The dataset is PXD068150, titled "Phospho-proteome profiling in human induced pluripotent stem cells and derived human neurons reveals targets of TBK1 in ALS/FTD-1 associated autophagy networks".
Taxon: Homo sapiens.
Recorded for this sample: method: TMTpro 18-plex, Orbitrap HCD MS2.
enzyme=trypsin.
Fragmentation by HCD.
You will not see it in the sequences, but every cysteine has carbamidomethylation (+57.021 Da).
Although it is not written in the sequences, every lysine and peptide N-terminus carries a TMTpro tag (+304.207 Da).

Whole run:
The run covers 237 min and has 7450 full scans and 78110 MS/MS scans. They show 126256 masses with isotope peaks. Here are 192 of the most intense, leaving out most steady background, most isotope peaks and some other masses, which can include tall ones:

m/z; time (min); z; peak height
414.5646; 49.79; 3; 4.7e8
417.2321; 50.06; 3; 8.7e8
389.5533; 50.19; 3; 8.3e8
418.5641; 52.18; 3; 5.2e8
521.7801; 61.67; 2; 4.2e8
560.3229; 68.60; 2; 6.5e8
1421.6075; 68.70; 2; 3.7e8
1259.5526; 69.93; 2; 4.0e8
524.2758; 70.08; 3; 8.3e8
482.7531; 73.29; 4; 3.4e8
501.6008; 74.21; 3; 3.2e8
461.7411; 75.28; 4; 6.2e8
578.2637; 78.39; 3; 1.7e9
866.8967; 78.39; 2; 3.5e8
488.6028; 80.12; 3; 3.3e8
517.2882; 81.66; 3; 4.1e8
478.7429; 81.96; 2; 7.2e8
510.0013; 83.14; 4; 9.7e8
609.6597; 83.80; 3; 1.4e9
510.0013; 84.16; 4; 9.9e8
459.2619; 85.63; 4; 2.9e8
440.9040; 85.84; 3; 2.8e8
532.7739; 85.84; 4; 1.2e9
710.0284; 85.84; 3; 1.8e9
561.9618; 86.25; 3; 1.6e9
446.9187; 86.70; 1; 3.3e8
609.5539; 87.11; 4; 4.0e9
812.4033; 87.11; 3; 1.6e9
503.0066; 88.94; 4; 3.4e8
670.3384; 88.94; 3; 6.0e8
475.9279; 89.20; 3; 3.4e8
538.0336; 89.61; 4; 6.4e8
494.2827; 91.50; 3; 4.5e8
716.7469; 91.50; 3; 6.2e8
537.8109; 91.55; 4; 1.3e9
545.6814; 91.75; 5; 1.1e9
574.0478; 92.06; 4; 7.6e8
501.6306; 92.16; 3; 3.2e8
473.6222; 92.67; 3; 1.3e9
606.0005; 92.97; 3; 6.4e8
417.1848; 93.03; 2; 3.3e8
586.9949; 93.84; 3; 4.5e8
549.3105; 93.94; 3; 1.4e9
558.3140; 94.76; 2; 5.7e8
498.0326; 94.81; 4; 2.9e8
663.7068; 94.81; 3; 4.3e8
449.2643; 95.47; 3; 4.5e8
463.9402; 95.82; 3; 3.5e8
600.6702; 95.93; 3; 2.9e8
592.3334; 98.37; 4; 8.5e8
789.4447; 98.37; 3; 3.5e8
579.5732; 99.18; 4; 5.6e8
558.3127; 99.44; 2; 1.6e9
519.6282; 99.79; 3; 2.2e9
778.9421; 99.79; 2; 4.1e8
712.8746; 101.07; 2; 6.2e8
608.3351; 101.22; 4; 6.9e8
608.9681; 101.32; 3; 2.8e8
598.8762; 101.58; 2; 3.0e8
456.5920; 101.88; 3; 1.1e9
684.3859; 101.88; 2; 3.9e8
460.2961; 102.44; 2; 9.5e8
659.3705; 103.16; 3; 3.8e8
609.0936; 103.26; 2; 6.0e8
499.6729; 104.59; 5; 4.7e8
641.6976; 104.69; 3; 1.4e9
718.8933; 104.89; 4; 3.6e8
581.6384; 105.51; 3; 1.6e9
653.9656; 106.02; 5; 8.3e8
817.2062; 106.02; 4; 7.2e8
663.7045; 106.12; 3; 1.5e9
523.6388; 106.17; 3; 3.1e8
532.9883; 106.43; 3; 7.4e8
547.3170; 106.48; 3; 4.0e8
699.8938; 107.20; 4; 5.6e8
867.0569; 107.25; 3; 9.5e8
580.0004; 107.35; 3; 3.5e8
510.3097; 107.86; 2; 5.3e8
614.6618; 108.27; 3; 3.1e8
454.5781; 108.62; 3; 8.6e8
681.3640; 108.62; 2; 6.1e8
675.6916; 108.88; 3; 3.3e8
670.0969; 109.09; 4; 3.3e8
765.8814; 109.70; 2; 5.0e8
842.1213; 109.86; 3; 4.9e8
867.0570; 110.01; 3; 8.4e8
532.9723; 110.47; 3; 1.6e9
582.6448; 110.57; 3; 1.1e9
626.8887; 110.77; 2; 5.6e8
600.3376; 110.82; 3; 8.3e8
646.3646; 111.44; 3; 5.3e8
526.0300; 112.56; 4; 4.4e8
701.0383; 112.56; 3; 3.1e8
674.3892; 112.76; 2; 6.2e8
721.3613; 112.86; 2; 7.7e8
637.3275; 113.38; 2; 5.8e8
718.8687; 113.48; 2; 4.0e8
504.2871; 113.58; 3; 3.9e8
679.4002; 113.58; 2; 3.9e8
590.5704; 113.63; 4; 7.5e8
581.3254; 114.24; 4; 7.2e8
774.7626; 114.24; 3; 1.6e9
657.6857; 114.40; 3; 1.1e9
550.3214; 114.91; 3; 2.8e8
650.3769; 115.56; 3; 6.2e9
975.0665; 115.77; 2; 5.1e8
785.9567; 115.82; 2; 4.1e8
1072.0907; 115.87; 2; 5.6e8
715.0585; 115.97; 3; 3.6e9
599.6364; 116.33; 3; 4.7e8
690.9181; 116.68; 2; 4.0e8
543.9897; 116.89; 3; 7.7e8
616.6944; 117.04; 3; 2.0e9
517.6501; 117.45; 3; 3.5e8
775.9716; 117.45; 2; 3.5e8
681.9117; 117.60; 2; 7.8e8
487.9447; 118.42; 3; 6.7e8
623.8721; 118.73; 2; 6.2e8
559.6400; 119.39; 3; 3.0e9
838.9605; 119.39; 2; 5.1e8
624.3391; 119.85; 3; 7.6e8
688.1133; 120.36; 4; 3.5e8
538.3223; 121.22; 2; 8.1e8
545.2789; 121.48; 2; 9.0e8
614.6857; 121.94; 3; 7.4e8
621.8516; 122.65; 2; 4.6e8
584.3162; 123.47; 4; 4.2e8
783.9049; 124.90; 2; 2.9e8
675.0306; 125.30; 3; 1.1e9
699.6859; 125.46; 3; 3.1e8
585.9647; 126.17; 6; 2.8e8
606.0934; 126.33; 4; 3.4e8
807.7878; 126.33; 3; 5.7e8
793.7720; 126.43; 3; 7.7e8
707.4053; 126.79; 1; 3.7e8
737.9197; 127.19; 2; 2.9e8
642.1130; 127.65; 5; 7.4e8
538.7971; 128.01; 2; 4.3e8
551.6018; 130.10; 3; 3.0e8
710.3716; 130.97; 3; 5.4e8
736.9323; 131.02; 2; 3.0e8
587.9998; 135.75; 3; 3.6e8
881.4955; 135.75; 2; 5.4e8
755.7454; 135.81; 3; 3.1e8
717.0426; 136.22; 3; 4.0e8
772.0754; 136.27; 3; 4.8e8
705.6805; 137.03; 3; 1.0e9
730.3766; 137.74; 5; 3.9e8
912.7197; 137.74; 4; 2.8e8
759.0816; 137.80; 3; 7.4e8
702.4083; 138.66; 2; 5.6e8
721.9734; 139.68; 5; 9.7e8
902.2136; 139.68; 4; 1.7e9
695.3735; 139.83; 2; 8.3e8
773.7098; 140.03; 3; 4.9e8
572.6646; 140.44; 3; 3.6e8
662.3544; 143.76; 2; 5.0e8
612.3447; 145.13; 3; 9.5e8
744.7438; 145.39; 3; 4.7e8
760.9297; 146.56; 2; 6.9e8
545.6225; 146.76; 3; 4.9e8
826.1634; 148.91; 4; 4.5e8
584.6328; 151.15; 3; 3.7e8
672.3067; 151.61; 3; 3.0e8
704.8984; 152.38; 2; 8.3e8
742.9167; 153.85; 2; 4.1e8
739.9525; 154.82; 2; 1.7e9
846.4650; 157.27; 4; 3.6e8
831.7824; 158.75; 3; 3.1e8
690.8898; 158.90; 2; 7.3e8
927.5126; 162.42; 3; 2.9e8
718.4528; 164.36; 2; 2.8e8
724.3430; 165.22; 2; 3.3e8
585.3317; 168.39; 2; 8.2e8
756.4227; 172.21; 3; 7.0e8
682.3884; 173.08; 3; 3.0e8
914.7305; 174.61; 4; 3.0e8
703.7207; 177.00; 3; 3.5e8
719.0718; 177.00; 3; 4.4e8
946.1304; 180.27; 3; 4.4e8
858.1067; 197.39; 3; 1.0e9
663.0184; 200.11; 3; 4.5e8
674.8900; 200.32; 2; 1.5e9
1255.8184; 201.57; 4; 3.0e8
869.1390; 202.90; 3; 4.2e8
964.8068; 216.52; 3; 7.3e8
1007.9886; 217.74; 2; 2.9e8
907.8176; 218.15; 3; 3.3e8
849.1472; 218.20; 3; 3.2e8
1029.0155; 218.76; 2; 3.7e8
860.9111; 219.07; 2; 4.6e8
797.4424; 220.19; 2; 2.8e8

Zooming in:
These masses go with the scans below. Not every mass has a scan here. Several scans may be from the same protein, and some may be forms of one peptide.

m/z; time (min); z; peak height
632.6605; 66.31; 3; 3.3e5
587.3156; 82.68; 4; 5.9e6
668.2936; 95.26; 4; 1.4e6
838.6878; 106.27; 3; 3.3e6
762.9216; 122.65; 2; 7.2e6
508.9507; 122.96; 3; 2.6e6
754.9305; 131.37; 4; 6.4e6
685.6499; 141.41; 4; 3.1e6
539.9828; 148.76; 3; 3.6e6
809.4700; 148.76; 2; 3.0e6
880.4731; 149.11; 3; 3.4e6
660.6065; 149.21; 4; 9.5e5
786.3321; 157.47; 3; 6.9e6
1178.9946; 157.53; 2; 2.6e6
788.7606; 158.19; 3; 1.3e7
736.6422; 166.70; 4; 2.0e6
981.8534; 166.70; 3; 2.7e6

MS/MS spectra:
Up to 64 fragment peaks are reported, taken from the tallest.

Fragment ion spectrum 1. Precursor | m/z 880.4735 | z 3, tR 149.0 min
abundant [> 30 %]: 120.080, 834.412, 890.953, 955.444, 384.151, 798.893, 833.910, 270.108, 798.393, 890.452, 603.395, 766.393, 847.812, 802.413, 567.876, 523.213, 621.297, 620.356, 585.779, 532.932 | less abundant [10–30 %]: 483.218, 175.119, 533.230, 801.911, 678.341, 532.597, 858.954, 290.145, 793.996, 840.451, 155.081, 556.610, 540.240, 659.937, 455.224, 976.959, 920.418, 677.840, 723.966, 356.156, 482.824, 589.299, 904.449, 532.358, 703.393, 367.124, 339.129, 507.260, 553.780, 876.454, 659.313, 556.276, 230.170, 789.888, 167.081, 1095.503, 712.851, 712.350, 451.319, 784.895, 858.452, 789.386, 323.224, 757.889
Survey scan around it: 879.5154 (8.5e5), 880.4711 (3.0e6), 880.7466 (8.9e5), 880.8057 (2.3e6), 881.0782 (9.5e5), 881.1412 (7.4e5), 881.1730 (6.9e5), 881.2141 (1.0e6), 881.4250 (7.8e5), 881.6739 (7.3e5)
Best hit: KVQVAALQAS[Phospho]PPLDQDDR
Probability: 99%
From: Tight junction protein 2 (TJP2, Q9UDY2)
Labelled peaks:
* 955.444 = y8
* 603.395 = b6^2
* 847.812 = p-H3PO4^3
* 567.876 = b5^2
* 175.119 = y1
* 533.230 = y4
* 290.145 = y2
* 793.996 = b10-H3PO4^2
* 659.937 = b7^2
* 723.966 = b8^2
* 482.824 = b3^2
* 532.358 = b4^2
* 1095.503 = y10-H3PO4

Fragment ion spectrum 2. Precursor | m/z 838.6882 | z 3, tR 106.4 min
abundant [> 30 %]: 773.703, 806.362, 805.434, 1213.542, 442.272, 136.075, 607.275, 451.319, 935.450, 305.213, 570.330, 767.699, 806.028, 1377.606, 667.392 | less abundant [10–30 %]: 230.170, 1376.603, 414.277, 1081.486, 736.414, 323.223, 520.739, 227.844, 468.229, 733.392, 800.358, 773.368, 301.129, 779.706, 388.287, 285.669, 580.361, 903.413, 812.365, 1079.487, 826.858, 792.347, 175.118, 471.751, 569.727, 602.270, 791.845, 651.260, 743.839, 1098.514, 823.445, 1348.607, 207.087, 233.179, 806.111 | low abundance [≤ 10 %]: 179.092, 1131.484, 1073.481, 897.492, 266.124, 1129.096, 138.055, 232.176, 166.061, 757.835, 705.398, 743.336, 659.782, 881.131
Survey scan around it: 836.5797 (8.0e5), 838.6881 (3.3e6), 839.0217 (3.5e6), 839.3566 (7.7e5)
Best hit: HQYSDYDYHS[Phospho]S[Phospho]SEK
Probability: 95%
From: Tight junction protein 2 (TJP2, Q9UDY2)
Labelled peaks:
* 1213.542 = b7
* 442.272 = b1
* 136.075 = Imm-Y
* 607.275 = b7^2
* 451.319 = y1
* 935.450 = b5
* 305.213 = whole tag
* 570.330 = b2
* 806.028 = p-H3PO4^3
* 1377.606 = b8 isotope
* 667.392 = y3
* 1376.603 = b8
* 414.277 = a1
* 1081.486 = b6-NH3
* 736.414 = y4-H3PO4
* 520.739 = y6-H3PO4^2
* 468.229 = b5^2
* 733.392 = b3
* 301.129 = internal-YH
* 285.669 = b2^2
* 580.361 = y2
* 903.413 = y5-H3PO4
* 792.347 = b10-H3PO4^2 isotope
* 569.727 = y6^2
* 602.270 = y7-H3PO4^2
* 791.845 = b10-H3PO4^2
* 651.260 = y7^2
* 1098.514 = b6
* 1348.607 = a8
* 705.398 = a3
* 659.782 = y8-H3PO4^2

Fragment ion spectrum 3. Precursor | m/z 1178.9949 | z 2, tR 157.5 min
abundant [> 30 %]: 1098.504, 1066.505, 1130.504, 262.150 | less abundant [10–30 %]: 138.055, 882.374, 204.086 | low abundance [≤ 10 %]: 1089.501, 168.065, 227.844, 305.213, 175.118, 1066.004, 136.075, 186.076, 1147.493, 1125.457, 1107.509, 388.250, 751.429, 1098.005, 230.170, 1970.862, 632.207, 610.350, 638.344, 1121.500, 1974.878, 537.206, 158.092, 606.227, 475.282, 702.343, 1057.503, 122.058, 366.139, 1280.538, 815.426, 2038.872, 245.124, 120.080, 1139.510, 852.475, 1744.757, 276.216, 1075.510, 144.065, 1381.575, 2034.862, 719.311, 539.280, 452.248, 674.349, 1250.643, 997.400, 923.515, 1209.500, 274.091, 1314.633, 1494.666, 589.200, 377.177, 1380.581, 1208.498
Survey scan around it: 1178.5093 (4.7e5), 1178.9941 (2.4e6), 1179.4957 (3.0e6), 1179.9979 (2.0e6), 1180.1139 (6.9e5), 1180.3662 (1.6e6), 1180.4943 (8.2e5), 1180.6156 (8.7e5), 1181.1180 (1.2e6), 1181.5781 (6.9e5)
Best hit: M[Oxidation]SYLTAM[Oxidation]GADYLS[Phospho]CDSR
Probability: 99%
From: Tight junction protein 2 (TJP2, Q9UDY2)
Labelled peaks:
* 262.150 = y2
* 882.374 = y7-H3PO4
* 305.213 = whole tag
* 175.118 = y1
* 136.075 = Imm-Y
* 1125.457 = y10-H3PO4
* 751.429 = b4-CH4SO
* 638.344 = b3-CH4SO
* 537.206 = y4
* 158.092 = y1-NH3
* 606.227 = y5-H3PO4
* 475.282 = b2-CH4SO
* 702.343 = b3
* 815.426 = b4
* 245.124 = y2-NH3
* 852.475 = b5-CH4SO
* 719.311 = y6-H3PO4
* 539.280 = b2
* 452.248 = b1
* 674.349 = a3
* 997.400 = y8-H3PO4
* 923.515 = b6-CH4SO
* 377.177 = y3

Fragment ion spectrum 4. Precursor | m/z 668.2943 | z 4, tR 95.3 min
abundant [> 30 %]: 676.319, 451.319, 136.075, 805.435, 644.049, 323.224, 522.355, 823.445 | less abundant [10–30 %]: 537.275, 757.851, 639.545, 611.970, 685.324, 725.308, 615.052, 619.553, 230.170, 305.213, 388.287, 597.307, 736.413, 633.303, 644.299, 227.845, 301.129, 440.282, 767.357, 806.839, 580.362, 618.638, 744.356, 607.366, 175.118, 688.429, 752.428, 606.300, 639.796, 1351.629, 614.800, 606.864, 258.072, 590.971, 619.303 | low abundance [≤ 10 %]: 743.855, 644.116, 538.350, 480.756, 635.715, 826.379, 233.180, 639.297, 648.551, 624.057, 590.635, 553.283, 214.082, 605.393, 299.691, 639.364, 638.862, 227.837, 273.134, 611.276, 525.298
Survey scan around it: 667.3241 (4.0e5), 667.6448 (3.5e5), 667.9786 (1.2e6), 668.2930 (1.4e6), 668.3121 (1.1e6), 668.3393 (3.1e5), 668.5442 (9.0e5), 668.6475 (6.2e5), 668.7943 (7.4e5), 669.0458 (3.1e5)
Best hit: RHQYS[Phospho]DYDYHSSS[Phospho]EK
Probability: 55%
Alternatives: RHQYS[Phospho]DYDYHSS[Phospho]SEK [35%]; RHQYS[Phospho]DYDYHS[Phospho]SSEK [5%]
The site of the modification is ambiguous.
From: Tight junction protein 2 (TJP2, Q9UDY2)
Labelled peaks under the best match:
* 676.319 = b8-H3PO4^2
* 451.319 = y1
* 136.075 = Imm-Y
* 823.445 = y5-H3PO4
* 537.275 = b6-H3PO4^2
* 757.851 = b9-H3PO4^2
* 725.308 = b8^2
* 305.213 = whole tag
* 736.413 = y4-H3PO4
* 806.839 = b9^2
* 580.362 = y2
* 1351.629 = b8-H3PO4
* 480.756 = y6-H3PO4^2
* 826.379 = b10-H3PO4^2
* 299.691 = b2^2
* 611.276 = y7^2

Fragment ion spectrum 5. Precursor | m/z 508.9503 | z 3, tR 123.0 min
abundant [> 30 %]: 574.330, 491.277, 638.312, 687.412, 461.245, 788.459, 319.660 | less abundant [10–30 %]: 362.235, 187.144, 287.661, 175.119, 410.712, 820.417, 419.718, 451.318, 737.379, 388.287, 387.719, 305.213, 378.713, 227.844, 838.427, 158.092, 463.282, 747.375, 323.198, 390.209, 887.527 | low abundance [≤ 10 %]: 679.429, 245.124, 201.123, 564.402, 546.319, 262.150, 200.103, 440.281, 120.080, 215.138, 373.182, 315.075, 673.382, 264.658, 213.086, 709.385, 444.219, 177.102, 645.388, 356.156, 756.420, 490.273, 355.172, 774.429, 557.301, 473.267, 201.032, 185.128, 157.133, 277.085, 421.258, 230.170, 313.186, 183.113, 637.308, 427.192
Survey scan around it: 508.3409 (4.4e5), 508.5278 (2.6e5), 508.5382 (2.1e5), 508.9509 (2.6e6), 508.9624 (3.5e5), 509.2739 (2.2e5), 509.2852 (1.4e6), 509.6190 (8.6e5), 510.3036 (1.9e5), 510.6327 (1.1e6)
Best hit: GEM[Oxidation]VTILAQSR
Probability: 99%
From: Tight junction protein 2 (TJP2, Q9UDY2)
Labelled peaks:
* 574.330 = y5
* 491.277 = b2
* 638.312 = b3
* 687.412 = y6
* 461.245 = y4
* 788.459 = y7
* 362.235 = b1
* 187.144 = internal-TI-CO
* 175.119 = y1
* 820.417 = b5-H2O
* 737.379 = b4
* 305.213 = whole tag
* 838.427 = b5
* 158.092 = y1-NH3
* 463.282 = a2
* 390.209 = y3
* 887.527 = y8
* 245.124 = y2-NH3
* 201.123 = internal-VT
* 262.150 = y2
* 200.103 = internal-AQ
* 215.138 = internal-TI
* 373.182 = y3-NH3
* 673.382 = b4-CH4SO
* 709.385 = a4
* 444.219 = y4-NH3
* 774.429 = b5-CH4SO
* 557.301 = y5-NH3
* 473.267 = b2-H2O
* 185.128 = internal-LA
* 157.133 = internal-LA-CO
* 277.085 = internal-EM[Oxidation]
* 313.186 = internal-LAQ
* 183.113 = internal-VT-H2O

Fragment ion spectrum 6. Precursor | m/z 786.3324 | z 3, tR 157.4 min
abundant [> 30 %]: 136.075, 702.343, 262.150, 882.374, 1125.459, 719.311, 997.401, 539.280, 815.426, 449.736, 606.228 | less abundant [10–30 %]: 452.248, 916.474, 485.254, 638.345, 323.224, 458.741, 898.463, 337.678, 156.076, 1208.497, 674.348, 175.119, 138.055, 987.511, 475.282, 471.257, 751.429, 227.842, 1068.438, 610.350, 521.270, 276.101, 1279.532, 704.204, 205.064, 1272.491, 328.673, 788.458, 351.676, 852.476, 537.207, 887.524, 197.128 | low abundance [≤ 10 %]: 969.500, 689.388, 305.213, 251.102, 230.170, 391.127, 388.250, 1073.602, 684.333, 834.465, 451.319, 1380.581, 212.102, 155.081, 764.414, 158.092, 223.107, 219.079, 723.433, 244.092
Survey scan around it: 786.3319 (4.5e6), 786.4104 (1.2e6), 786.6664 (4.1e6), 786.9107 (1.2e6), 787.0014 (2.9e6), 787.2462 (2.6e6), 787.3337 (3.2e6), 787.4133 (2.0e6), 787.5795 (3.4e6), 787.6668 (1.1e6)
The same neutral mass as scan 3, in a different charge state and at about the same time. Shared peaks include that scan's b1, b2, b3, b4, y1, y2 and y4.
Best hit: M[Oxidation]SYLTAM[Oxidation]GADYLS[Phospho]CDSR
Probability: 99%
From: Tight junction protein 2 (TJP2, Q9UDY2)
Labelled peaks:
* 136.075 = Imm-Y
* 702.343 = b3
* 262.150 = y2
* 882.374 = y7-H3PO4
* 1125.459 = y10-H3PO4
* 719.311 = y6-H3PO4
* 997.401 = y8-H3PO4
* 539.280 = b2
* 815.426 = b4
* 606.228 = y5-H3PO4
* 452.248 = b1
* 916.474 = b5
* 638.345 = b3-CH4SO
* 898.463 = b5-H2O
* 674.348 = a3
* 175.119 = y1
* 987.511 = b6
* 475.282 = b2-CH4SO
* 751.429 = b4-CH4SO
* 1068.438 = y9-H3PO4
* 521.270 = b2-H2O
* 276.101 = internal-AM[Oxidation]G
* 704.204 = y5
* 205.064 = internal-M[Oxidation]G
* 1272.491 = y11-H3PO4
* 852.476 = b5-CH4SO
* 537.207 = y4
* 969.500 = b6-H2O
* 305.213 = whole tag
* 251.102 = internal-SY
* 391.127 = internal-M[Oxidation]GAD
* 684.333 = b3-H2O
* 158.092 = y1-NH3
* 223.107 = internal-SY-CO
* 219.079 = internal-AM[Oxidation]
* 244.092 = internal-GAD

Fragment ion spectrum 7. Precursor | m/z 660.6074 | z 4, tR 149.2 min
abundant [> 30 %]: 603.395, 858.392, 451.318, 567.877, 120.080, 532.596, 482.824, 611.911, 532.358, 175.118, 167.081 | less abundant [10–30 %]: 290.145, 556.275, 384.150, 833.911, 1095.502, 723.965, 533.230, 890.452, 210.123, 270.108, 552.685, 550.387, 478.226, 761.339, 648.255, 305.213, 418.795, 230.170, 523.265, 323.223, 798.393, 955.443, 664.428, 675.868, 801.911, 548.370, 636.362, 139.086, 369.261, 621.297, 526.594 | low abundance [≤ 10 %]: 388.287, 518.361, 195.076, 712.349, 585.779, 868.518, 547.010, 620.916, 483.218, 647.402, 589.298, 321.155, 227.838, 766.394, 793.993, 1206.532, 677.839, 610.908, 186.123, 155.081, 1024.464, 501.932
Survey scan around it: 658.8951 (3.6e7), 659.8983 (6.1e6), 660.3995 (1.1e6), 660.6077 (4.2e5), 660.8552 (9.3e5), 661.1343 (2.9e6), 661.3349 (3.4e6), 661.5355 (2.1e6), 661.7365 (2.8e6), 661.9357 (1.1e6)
Same neutral mass as scan 1, in a different charge state and at about the same time. Recurring here: scan 1's b4^2, b5^2, b6^2, b8^2, y1, y2, y4 and y8.
Best hit: KVQVAALQAS[Phospho]PPLDQDDR
Probability: 99%
From: Tight junction protein 2 (TJP2, Q9UDY2)
Labelled peaks:
* 603.395 = b6^2
* 858.392 = y7
* 567.877 = b5^2
* 482.824 = b3^2
* 532.358 = b4^2
* 175.118 = y1
* 290.145 = y2
* 1095.502 = y10-H3PO4
* 723.965 = b8^2
* 533.230 = y4
* 478.226 = y8^2
* 761.339 = y6
* 648.255 = y5
* 305.213 = whole tag
* 418.795 = b2^2
* 955.443 = y8
* 369.261 = b1^2
* 793.993 = b10-H3PO4^2
* 1024.464 = y9-H3PO4

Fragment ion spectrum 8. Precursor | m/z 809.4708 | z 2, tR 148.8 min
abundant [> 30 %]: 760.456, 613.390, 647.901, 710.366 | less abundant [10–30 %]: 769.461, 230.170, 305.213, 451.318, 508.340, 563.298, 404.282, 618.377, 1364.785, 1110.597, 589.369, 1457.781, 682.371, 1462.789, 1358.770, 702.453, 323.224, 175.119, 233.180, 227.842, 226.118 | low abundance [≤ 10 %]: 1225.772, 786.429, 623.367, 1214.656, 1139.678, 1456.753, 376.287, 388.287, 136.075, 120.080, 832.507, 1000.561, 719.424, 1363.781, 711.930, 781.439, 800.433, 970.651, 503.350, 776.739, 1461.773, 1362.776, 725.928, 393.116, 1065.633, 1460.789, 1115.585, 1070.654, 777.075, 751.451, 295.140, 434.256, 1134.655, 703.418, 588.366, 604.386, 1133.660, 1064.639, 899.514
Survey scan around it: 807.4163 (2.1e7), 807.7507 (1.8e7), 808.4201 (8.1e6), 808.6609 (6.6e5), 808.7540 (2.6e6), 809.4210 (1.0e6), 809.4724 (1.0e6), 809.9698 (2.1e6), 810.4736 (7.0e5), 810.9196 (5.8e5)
Best hit: VVDTLYDGK
Probability: 99%
From: Tight junction protein 2 (TJP2, Q9UDY2)
Labelled peaks:
* 305.213 = whole tag
* 451.318 = y1
* 508.340 = y2
* 404.282 = b1
* 618.377 = b3
* 1110.597 = b7
* 786.429 = y4
* 623.367 = y3
* 1214.656 = y8
* 376.287 = a1
* 136.075 = Imm-Y
* 832.507 = b5
* 1000.561 = y6
* 719.424 = b4
* 503.350 = b2
* 1115.585 = y7
* 899.514 = y5

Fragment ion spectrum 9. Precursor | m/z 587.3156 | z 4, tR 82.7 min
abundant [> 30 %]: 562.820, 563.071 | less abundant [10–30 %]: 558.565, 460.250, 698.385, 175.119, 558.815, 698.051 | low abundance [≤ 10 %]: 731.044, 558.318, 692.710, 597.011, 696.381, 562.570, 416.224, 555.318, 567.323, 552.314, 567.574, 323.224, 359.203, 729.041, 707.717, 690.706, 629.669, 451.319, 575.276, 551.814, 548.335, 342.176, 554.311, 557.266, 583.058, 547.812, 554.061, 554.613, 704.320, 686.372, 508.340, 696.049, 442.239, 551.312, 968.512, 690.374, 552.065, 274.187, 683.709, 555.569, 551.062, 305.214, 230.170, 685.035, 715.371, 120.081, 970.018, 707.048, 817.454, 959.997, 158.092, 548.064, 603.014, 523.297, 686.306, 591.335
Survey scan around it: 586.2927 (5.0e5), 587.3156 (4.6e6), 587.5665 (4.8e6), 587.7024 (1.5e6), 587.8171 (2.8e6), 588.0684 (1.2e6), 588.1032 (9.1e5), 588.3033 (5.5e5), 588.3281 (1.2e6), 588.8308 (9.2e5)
Best hit: LKERPSS[Phospho]REDTPSR
Probability: 45%
Alternatives: LKERPS[Phospho]SREDTPSR [45%]
The site of the modification is ambiguous.
From: Tight junction protein 2 (TJP2, Q9UDY2)
Labelled peaks under the best match:
* 562.820 = p-H3PO4^4
* 563.071 = p-H3PO4^4 isotope
* 460.250 = y4
* 175.119 = y1
* 359.203 = y3
* 629.669 = b10^3
* 575.276 = y5
* 342.176 = y3-NH3
* 557.266 = y5-H2O
* 583.058 = p-NH3^4
* 704.320 = y6
* 442.239 = y4-H2O
* 305.214 = whole tag
* 158.092 = y1-NH3
* 686.306 = y6-H2O

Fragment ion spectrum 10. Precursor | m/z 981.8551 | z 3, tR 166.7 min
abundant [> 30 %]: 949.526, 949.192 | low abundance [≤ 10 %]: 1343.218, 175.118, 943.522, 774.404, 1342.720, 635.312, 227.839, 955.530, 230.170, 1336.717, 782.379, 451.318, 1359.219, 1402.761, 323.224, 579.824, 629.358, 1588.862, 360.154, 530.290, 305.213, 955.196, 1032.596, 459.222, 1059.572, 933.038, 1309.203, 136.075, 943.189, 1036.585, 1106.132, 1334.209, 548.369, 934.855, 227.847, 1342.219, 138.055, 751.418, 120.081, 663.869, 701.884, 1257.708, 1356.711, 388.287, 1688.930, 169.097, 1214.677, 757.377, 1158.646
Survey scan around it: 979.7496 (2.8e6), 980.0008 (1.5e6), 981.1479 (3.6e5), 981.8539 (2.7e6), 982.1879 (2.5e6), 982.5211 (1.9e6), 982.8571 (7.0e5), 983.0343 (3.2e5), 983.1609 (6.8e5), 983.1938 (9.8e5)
Best hit: S[Phospho]REDLTAVVSVSTKFPAYER
Probability: 98%
From: Tight junction protein 2 (TJP2, Q9UDY2)
Labelled peaks:
* 949.526 = p-H3PO4^3 isotope
* 949.192 = p-H3PO4^3
* 175.118 = y1
* 774.404 = b4-H3PO4
* 635.312 = y5
* 782.379 = y6
* 1402.761 = y9
* 579.824 = b8-H3PO4^2
* 629.358 = b9-H3PO4^2
* 1588.862 = y11
* 530.290 = b7-H3PO4^2
* 305.213 = whole tag
* 1032.596 = b14-H3PO4^2
* 1059.572 = b7-H3PO4
* 136.075 = Imm-Y
* 1036.585 = y16^2
* 1106.132 = b15-H3PO4^2
* 751.418 = y10^2
* 120.081 = Imm-F
* 701.884 = y9^2
* 1257.708 = b9-H3PO4
* 1214.677 = y7

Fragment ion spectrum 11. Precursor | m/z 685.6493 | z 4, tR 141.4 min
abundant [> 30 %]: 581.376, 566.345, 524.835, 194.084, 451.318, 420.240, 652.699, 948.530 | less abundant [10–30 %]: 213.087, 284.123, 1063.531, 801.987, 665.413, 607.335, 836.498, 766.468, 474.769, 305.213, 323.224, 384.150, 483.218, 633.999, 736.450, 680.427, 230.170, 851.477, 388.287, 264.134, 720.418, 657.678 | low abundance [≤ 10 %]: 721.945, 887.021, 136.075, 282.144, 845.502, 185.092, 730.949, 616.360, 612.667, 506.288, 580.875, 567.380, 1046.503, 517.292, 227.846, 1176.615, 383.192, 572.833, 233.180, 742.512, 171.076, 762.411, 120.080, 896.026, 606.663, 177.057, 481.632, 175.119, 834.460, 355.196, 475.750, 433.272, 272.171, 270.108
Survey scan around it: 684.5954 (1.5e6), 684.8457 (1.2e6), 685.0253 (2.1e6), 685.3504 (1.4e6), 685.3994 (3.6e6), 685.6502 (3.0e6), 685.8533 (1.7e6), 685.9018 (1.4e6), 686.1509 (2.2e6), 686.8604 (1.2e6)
Best hit: DPVKLPTTAASTPDAVDK with an M+1 precursor
Probability: 99%
From: Amyloid-beta precursor protein (APP, P05067)
Labelled peaks:
* 581.376 = b5^2
* 566.345 = y2
* 524.835 = b4^2
* 451.318 = y1
* 420.240 = b1
* 948.530 = y6
* 213.087 = internal-PD
* 284.123 = internal-PDA
* 801.987 = b10^2
* 665.413 = y3
* 836.498 = b11-H2O^2
* 766.468 = b9^2
* 474.769 = y6^2
* 305.213 = whole tag
* 736.450 = y4
* 680.427 = b7^2
* 851.477 = y5
* 721.945 = b8-H2O^2
* 887.021 = b12-H2O^2
* 845.502 = b11^2
* 185.092 = internal-PD-CO
* 730.949 = b8^2
* 616.360 = b3
* 517.292 = b2
* 383.192 = internal-PDAV
* 742.512 = internal-PVKL
* 896.026 = b12^2

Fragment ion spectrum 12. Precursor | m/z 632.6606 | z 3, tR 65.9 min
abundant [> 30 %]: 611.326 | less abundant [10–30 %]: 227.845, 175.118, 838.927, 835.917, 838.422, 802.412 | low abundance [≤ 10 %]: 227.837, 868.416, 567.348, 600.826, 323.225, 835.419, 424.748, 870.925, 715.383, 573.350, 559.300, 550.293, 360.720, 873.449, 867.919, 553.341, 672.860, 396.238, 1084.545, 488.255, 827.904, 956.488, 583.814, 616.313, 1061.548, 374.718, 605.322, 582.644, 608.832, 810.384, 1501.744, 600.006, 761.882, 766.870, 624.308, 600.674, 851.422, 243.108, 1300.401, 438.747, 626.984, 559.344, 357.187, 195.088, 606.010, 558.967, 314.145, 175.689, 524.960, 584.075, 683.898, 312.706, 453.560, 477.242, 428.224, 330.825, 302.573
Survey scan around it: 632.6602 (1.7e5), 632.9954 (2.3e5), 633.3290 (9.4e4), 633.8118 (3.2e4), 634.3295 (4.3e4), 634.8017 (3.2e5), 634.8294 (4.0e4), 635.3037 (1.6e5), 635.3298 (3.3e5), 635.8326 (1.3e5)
Best hit: SRAEQM[Oxidation]ASVQNAQR
Probability: 99%
From: Tight junction protein 2 (TJP2, Q9UDY2)
Labelled peaks:
* 611.326 = p-CH4SO^3
* 175.118 = y1
* 802.412 = y7
* 715.383 = y6
* 873.449 = y8
* 1084.545 = y10-CH4SO
* 488.255 = y4
* 956.488 = y9-CH4SO
* 616.313 = y5
* 374.718 = b4^2
* 761.882 = b11^2
* 438.747 = b5^2
* 626.984 = p-NH3^3
* 357.187 = y3-NH3
* 428.224 = y8-H2O^2

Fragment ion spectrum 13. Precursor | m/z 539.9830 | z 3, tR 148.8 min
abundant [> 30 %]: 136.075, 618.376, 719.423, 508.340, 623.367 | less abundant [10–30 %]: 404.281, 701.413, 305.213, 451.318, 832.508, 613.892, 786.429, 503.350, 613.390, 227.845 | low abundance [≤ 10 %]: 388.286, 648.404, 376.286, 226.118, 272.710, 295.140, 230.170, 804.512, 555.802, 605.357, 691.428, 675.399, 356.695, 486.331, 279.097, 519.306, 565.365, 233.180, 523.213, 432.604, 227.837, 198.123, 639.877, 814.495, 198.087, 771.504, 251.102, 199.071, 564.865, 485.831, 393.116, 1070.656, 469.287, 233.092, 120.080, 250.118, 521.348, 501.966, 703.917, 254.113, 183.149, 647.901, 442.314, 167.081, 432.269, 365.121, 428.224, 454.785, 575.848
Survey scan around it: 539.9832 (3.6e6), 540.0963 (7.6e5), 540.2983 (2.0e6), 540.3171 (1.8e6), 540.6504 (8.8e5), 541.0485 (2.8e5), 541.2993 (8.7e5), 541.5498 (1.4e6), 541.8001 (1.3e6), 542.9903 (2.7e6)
Same neutral mass as scan 8, in a different charge state and at about the same time. The peaks in common include scan 8's b2, b3, b4, b5, y1, y2, y3 and y4.
Best hit: VVDTLYDGK
Probability: 99%
From: Tight junction protein 2 (TJP2, Q9UDY2)
Labelled peaks:
* 136.075 = Imm-Y
* 618.376 = b3
* 719.423 = b4
* 508.340 = y2
* 623.367 = y3
* 404.281 = b1
* 701.413 = b4-H2O
* 305.213 = whole tag
* 451.318 = y1
* 832.508 = b5
* 786.429 = y4
* 503.350 = b2
* 376.286 = a1
* 804.512 = a5
* 605.357 = y3-H2O
* 691.428 = a4
* 279.097 = internal-YD
* 814.495 = b5-H2O
* 251.102 = internal-YD-CO

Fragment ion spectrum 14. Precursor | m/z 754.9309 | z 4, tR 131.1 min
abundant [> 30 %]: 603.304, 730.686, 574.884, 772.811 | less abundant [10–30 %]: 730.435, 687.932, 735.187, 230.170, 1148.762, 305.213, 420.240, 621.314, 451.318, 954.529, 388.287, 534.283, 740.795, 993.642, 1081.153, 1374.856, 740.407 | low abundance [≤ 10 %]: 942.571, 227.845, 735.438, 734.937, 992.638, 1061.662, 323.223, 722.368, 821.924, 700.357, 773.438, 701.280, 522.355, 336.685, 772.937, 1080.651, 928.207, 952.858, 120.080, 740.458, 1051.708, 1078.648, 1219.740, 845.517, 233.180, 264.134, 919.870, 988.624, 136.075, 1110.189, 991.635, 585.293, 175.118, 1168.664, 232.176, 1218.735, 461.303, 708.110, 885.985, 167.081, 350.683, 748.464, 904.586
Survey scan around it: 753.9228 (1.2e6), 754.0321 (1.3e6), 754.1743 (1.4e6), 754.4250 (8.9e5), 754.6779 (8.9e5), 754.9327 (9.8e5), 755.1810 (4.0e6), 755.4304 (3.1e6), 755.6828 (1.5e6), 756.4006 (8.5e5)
Best hit: DNS[Phospho]PPPAFKPEPPKAK
Probability: 99%
From: Tight junction protein 2 (TJP2, Q9UDY2)
Labelled peaks:
* 603.304 = b3-H3PO4
* 730.686 = p-H3PO4^4 isotope
* 574.884 = y5^2
* 772.811 = y13^3
* 730.435 = p-H3PO4^4
* 687.932 = y7^2
* 1148.762 = y5
* 305.213 = whole tag
* 420.240 = b1
* 451.318 = y1
* 534.283 = b2
* 740.795 = y12^3 isotope
* 1374.856 = y7
* 942.571 = internal-PPPAFK
* 1061.662 = y11^2
* 821.924 = b9^2
* 700.357 = b4-H3PO4
* 773.438 = b9-H3PO4^2 isotope
* 701.280 = b3
* 522.355 = y2
* 772.937 = b9-H3PO4^2
* 120.080 = Imm-F
* 740.458 = y12^3
* 1051.708 = y4
* 845.517 = internal-PPAFK
* 1110.189 = y12^2
* 708.110 = y11^3
* 885.985 = b11-H3PO4^2
* 748.464 = internal-PAFK

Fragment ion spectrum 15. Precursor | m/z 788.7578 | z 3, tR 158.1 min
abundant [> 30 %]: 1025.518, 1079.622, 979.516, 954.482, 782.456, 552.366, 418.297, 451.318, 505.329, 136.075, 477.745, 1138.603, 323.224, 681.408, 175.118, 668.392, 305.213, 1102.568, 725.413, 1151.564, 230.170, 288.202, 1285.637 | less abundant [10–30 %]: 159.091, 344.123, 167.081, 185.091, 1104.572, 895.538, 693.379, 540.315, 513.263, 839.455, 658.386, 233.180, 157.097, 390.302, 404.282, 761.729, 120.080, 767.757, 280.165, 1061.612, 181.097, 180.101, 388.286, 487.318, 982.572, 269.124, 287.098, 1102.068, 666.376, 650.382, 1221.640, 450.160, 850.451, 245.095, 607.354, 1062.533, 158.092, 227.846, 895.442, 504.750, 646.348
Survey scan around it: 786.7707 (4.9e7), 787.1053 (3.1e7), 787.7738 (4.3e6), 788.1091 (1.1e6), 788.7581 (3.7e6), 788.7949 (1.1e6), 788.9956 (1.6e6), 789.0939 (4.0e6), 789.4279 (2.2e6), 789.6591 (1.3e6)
Best hit: ISYGNDALM[Oxidation]PSLTETK
Probability: 99%
From: Amyloid-beta precursor protein (APP, P05067)
Labelled peaks:
* 1025.518 = b7
* 1079.622 = y7
* 954.482 = b6
* 782.456 = y4
* 552.366 = y2
* 418.297 = b1
* 451.318 = y1
* 505.329 = b2
* 136.075 = Imm-Y
* 1138.603 = b8
* 681.408 = y3
* 668.392 = b3
* 305.213 = whole tag
* 725.413 = b4
* 1285.637 = b9
* 167.081 = internal-PS-H2O
* 185.091 = internal-PS
* 895.538 = y5
* 540.315 = y7^2
* 839.455 = b5
* 157.097 = internal-PS-CO
* 390.302 = a1
* 1061.612 = y7-H2O
* 487.318 = b2-H2O
* 982.572 = y6
* 287.098 = internal-GND
* 650.382 = b3-H2O
* 1221.640 = b9-CH4SO
* 450.160 = internal-YGND
* 245.095 = internal-M[Oxidation]P

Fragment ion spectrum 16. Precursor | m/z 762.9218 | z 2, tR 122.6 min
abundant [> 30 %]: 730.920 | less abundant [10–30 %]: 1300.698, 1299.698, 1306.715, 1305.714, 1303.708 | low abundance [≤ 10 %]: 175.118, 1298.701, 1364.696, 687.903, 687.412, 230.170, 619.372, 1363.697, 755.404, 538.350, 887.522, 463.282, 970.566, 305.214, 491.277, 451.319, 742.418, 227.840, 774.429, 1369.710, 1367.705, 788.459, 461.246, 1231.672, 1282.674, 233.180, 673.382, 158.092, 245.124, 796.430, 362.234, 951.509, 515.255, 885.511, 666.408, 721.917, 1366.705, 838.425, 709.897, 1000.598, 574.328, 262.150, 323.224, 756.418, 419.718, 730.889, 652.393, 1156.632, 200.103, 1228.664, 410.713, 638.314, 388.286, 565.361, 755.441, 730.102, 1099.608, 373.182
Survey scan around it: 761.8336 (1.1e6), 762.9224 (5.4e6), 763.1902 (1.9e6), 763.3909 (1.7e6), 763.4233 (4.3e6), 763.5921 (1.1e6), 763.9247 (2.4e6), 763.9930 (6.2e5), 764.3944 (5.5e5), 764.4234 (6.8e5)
The same neutral mass as scan 5, in a different charge state and at about the same time. Shared peaks include that scan's b5, y1, y2, y4, y5, y6, y7 and y8.
Best hit: GEM[Oxidation]VTILAQSR
Probability: 90%
From: Tight junction protein 2 (TJP2, Q9UDY2)
Labelled peaks:
* 730.920 = p-CH4SO^2
* 175.118 = y1
* 687.412 = y6
* 887.522 = y8
* 463.282 = a2
* 970.566 = y9-CH4SO
* 305.214 = whole tag
* 491.277 = b2
* 774.429 = b5-CH4SO
* 788.459 = y7
* 461.246 = y4
* 673.382 = b4-CH4SO
* 158.092 = y1-NH3
* 245.124 = y2-NH3
* 362.234 = b1
* 951.509 = b6
* 838.425 = b5
* 1000.598 = b7-CH4SO
* 574.328 = y5
* 262.150 = y2
* 638.314 = b3
* 1099.608 = y10-CH4SO
* 373.182 = y3-NH3

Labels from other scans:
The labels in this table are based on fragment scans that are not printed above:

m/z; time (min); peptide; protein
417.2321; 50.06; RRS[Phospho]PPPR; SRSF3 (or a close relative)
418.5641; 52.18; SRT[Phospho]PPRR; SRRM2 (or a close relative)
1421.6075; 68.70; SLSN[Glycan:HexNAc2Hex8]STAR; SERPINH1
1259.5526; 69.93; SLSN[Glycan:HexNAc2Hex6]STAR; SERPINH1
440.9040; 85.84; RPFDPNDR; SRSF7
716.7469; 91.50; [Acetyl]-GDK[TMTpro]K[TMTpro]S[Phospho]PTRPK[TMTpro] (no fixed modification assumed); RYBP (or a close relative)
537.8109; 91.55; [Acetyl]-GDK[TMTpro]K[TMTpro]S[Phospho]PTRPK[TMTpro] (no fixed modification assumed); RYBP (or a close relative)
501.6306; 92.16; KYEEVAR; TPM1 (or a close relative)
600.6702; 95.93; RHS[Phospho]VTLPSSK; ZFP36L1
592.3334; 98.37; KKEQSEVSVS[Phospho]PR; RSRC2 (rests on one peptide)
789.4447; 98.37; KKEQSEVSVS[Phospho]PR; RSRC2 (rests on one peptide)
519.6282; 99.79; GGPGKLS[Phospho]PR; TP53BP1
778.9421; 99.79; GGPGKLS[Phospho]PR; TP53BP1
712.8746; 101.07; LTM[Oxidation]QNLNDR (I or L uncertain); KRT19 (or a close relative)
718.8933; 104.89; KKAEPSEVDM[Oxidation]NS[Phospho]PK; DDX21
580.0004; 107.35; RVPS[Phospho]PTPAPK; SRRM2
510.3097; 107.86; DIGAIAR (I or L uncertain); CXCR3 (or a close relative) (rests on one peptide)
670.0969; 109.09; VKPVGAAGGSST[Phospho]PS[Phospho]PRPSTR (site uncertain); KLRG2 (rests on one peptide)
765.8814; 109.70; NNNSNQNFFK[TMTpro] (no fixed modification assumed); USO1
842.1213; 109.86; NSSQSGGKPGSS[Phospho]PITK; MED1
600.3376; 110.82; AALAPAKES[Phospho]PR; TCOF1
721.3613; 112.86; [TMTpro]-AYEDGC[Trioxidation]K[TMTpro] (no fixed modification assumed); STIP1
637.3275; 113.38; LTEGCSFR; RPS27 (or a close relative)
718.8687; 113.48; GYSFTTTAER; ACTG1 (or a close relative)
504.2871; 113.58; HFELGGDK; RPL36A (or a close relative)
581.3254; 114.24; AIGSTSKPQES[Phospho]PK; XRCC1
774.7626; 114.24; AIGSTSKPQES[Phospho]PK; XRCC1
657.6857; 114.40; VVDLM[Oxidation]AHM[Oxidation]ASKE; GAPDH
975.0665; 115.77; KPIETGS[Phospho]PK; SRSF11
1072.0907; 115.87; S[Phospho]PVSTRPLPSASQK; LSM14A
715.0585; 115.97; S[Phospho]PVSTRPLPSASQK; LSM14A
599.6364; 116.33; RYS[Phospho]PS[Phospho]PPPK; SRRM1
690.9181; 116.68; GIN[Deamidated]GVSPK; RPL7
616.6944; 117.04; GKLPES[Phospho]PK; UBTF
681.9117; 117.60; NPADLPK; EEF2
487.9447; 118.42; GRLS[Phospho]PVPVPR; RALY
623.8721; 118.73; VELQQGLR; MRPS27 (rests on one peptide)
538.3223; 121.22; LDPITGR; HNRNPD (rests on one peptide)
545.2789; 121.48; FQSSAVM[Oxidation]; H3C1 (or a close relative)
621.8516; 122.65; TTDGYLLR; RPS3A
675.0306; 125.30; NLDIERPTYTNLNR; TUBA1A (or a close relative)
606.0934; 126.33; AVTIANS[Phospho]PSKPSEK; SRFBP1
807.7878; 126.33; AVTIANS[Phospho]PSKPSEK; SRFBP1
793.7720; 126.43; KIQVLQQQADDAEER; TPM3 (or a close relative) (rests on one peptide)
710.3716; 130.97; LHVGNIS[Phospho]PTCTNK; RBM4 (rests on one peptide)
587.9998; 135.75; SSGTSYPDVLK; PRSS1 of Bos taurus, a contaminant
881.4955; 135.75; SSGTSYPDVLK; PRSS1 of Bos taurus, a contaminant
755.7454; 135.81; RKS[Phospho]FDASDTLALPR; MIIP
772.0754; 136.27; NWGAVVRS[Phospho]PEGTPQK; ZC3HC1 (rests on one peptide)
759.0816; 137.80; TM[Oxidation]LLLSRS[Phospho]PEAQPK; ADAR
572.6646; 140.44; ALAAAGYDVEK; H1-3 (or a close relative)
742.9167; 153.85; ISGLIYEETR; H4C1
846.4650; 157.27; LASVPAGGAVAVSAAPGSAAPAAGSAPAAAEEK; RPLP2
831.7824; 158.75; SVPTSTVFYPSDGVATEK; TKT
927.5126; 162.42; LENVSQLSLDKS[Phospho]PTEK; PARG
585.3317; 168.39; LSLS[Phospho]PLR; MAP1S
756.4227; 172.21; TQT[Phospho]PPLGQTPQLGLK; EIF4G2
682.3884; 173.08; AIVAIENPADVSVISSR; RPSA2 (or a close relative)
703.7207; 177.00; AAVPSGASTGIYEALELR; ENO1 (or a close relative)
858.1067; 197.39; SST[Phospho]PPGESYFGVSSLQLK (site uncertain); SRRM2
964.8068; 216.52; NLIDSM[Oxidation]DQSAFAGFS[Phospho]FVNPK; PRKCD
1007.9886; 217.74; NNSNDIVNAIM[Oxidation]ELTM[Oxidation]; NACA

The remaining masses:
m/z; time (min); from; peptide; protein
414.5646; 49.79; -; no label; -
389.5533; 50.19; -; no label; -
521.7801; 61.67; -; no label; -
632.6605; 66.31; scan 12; SRAEQM[Oxidation]ASVQNAQR; TJP2
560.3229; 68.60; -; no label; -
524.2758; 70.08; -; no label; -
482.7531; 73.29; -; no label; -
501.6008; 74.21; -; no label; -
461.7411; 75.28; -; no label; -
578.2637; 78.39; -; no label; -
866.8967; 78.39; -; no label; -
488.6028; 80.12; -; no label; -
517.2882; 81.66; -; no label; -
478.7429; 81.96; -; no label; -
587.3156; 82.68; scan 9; LKERPSS[Phospho]REDTPSR (site uncertain); TJP2
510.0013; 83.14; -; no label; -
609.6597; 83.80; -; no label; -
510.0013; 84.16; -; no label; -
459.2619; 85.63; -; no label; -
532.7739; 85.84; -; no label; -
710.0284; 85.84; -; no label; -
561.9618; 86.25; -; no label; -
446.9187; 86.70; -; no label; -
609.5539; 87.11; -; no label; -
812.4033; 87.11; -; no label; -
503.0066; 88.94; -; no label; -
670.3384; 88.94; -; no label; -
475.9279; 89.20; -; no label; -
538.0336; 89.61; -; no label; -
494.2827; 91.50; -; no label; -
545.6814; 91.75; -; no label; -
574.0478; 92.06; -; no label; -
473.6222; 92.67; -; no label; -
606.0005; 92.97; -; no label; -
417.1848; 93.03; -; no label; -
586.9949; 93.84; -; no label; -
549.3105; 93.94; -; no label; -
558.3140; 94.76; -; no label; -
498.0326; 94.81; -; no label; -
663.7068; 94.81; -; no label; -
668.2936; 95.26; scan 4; RHQYS[Phospho]DYDYHSSS[Phospho]EK (site uncertain); TJP2
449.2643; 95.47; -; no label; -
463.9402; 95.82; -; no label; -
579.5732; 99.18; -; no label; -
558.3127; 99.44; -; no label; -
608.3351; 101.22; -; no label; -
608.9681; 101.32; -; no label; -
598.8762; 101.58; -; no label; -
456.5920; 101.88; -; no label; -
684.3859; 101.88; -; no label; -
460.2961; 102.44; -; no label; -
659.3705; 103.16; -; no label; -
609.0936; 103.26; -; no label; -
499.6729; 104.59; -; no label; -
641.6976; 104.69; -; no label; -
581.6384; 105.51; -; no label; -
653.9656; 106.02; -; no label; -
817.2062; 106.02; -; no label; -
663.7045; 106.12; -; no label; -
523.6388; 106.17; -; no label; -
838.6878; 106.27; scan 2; HQYSDYDYHS[Phospho]S[Phospho]SEK; TJP2
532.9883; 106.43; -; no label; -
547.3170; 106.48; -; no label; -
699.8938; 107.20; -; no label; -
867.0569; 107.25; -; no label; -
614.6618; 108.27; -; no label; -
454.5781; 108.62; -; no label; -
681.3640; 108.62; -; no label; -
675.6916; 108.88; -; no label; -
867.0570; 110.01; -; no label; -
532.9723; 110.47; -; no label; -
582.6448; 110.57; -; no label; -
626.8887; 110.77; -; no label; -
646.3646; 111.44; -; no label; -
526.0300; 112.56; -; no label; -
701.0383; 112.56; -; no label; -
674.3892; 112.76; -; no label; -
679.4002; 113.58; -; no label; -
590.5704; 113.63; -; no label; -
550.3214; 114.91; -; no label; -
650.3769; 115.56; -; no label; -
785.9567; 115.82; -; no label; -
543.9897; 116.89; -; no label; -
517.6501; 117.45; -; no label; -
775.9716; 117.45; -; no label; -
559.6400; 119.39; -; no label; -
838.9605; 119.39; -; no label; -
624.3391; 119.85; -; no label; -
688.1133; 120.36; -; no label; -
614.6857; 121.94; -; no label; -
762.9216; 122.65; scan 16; GEM[Oxidation]VTILAQSR; TJP2
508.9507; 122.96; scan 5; GEM[Oxidation]VTILAQSR; TJP2
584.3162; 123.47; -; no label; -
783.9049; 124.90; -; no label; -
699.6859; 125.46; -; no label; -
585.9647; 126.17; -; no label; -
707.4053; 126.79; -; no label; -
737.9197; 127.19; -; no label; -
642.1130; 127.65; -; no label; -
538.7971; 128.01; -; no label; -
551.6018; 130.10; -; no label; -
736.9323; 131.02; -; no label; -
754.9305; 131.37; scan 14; DNS[Phospho]PPPAFKPEPPKAK; TJP2
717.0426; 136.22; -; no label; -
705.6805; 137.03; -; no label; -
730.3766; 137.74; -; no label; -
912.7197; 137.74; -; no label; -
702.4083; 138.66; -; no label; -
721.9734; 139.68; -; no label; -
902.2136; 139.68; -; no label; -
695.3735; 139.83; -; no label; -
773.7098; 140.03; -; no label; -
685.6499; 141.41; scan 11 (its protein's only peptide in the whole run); DPVKLPTTAASTPDAVDK with an M+1 precursor; APP (rests on one peptide)
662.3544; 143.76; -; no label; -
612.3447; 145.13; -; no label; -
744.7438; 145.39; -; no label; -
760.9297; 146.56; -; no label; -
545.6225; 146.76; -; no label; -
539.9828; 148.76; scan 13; VVDTLYDGK; TJP2
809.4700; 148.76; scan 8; VVDTLYDGK; TJP2
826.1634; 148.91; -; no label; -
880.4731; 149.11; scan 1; KVQVAALQAS[Phospho]PPLDQDDR; TJP2
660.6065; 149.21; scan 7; KVQVAALQAS[Phospho]PPLDQDDR; TJP2
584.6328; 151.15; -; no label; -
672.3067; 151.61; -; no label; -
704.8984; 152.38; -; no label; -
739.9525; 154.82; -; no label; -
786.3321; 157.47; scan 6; M[Oxidation]SYLTAM[Oxidation]GADYLS[Phospho]CDSR; TJP2
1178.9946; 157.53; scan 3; M[Oxidation]SYLTAM[Oxidation]GADYLS[Phospho]CDSR; TJP2
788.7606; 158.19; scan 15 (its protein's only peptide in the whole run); ISYGNDALM[Oxidation]PSLTETK; APP (rests on one peptide)
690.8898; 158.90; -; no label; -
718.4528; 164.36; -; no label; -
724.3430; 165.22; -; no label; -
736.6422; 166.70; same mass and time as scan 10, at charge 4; S[Phospho]REDLTAVVSVSTKFPAYER; TJP2
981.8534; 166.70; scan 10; S[Phospho]REDLTAVVSVSTKFPAYER; TJP2
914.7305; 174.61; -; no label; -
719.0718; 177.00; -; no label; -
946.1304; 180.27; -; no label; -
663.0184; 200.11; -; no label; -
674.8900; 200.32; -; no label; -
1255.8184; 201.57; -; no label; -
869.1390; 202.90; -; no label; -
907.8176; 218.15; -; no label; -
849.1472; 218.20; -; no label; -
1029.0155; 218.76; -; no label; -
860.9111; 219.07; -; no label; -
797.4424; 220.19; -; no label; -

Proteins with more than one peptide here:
- Scans 1, 2, 3, 4, 5, 6, 7, 8, 9, 10, 12, 13, 14 and 16: 10 peptides of Tight junction protein 2 (TJP2, Q9UDY2). These scans cover residues 121-138, 420-448, 581-591, 633-641, 663-676, 702-721, 901-917 and 984-999 of its 1190 residues.
- Scans 11 and 15: 2 peptides of Amyloid-beta precursor protein (APP, P05067). These scans cover residues 360-377 and 586-601 of its 770 residues.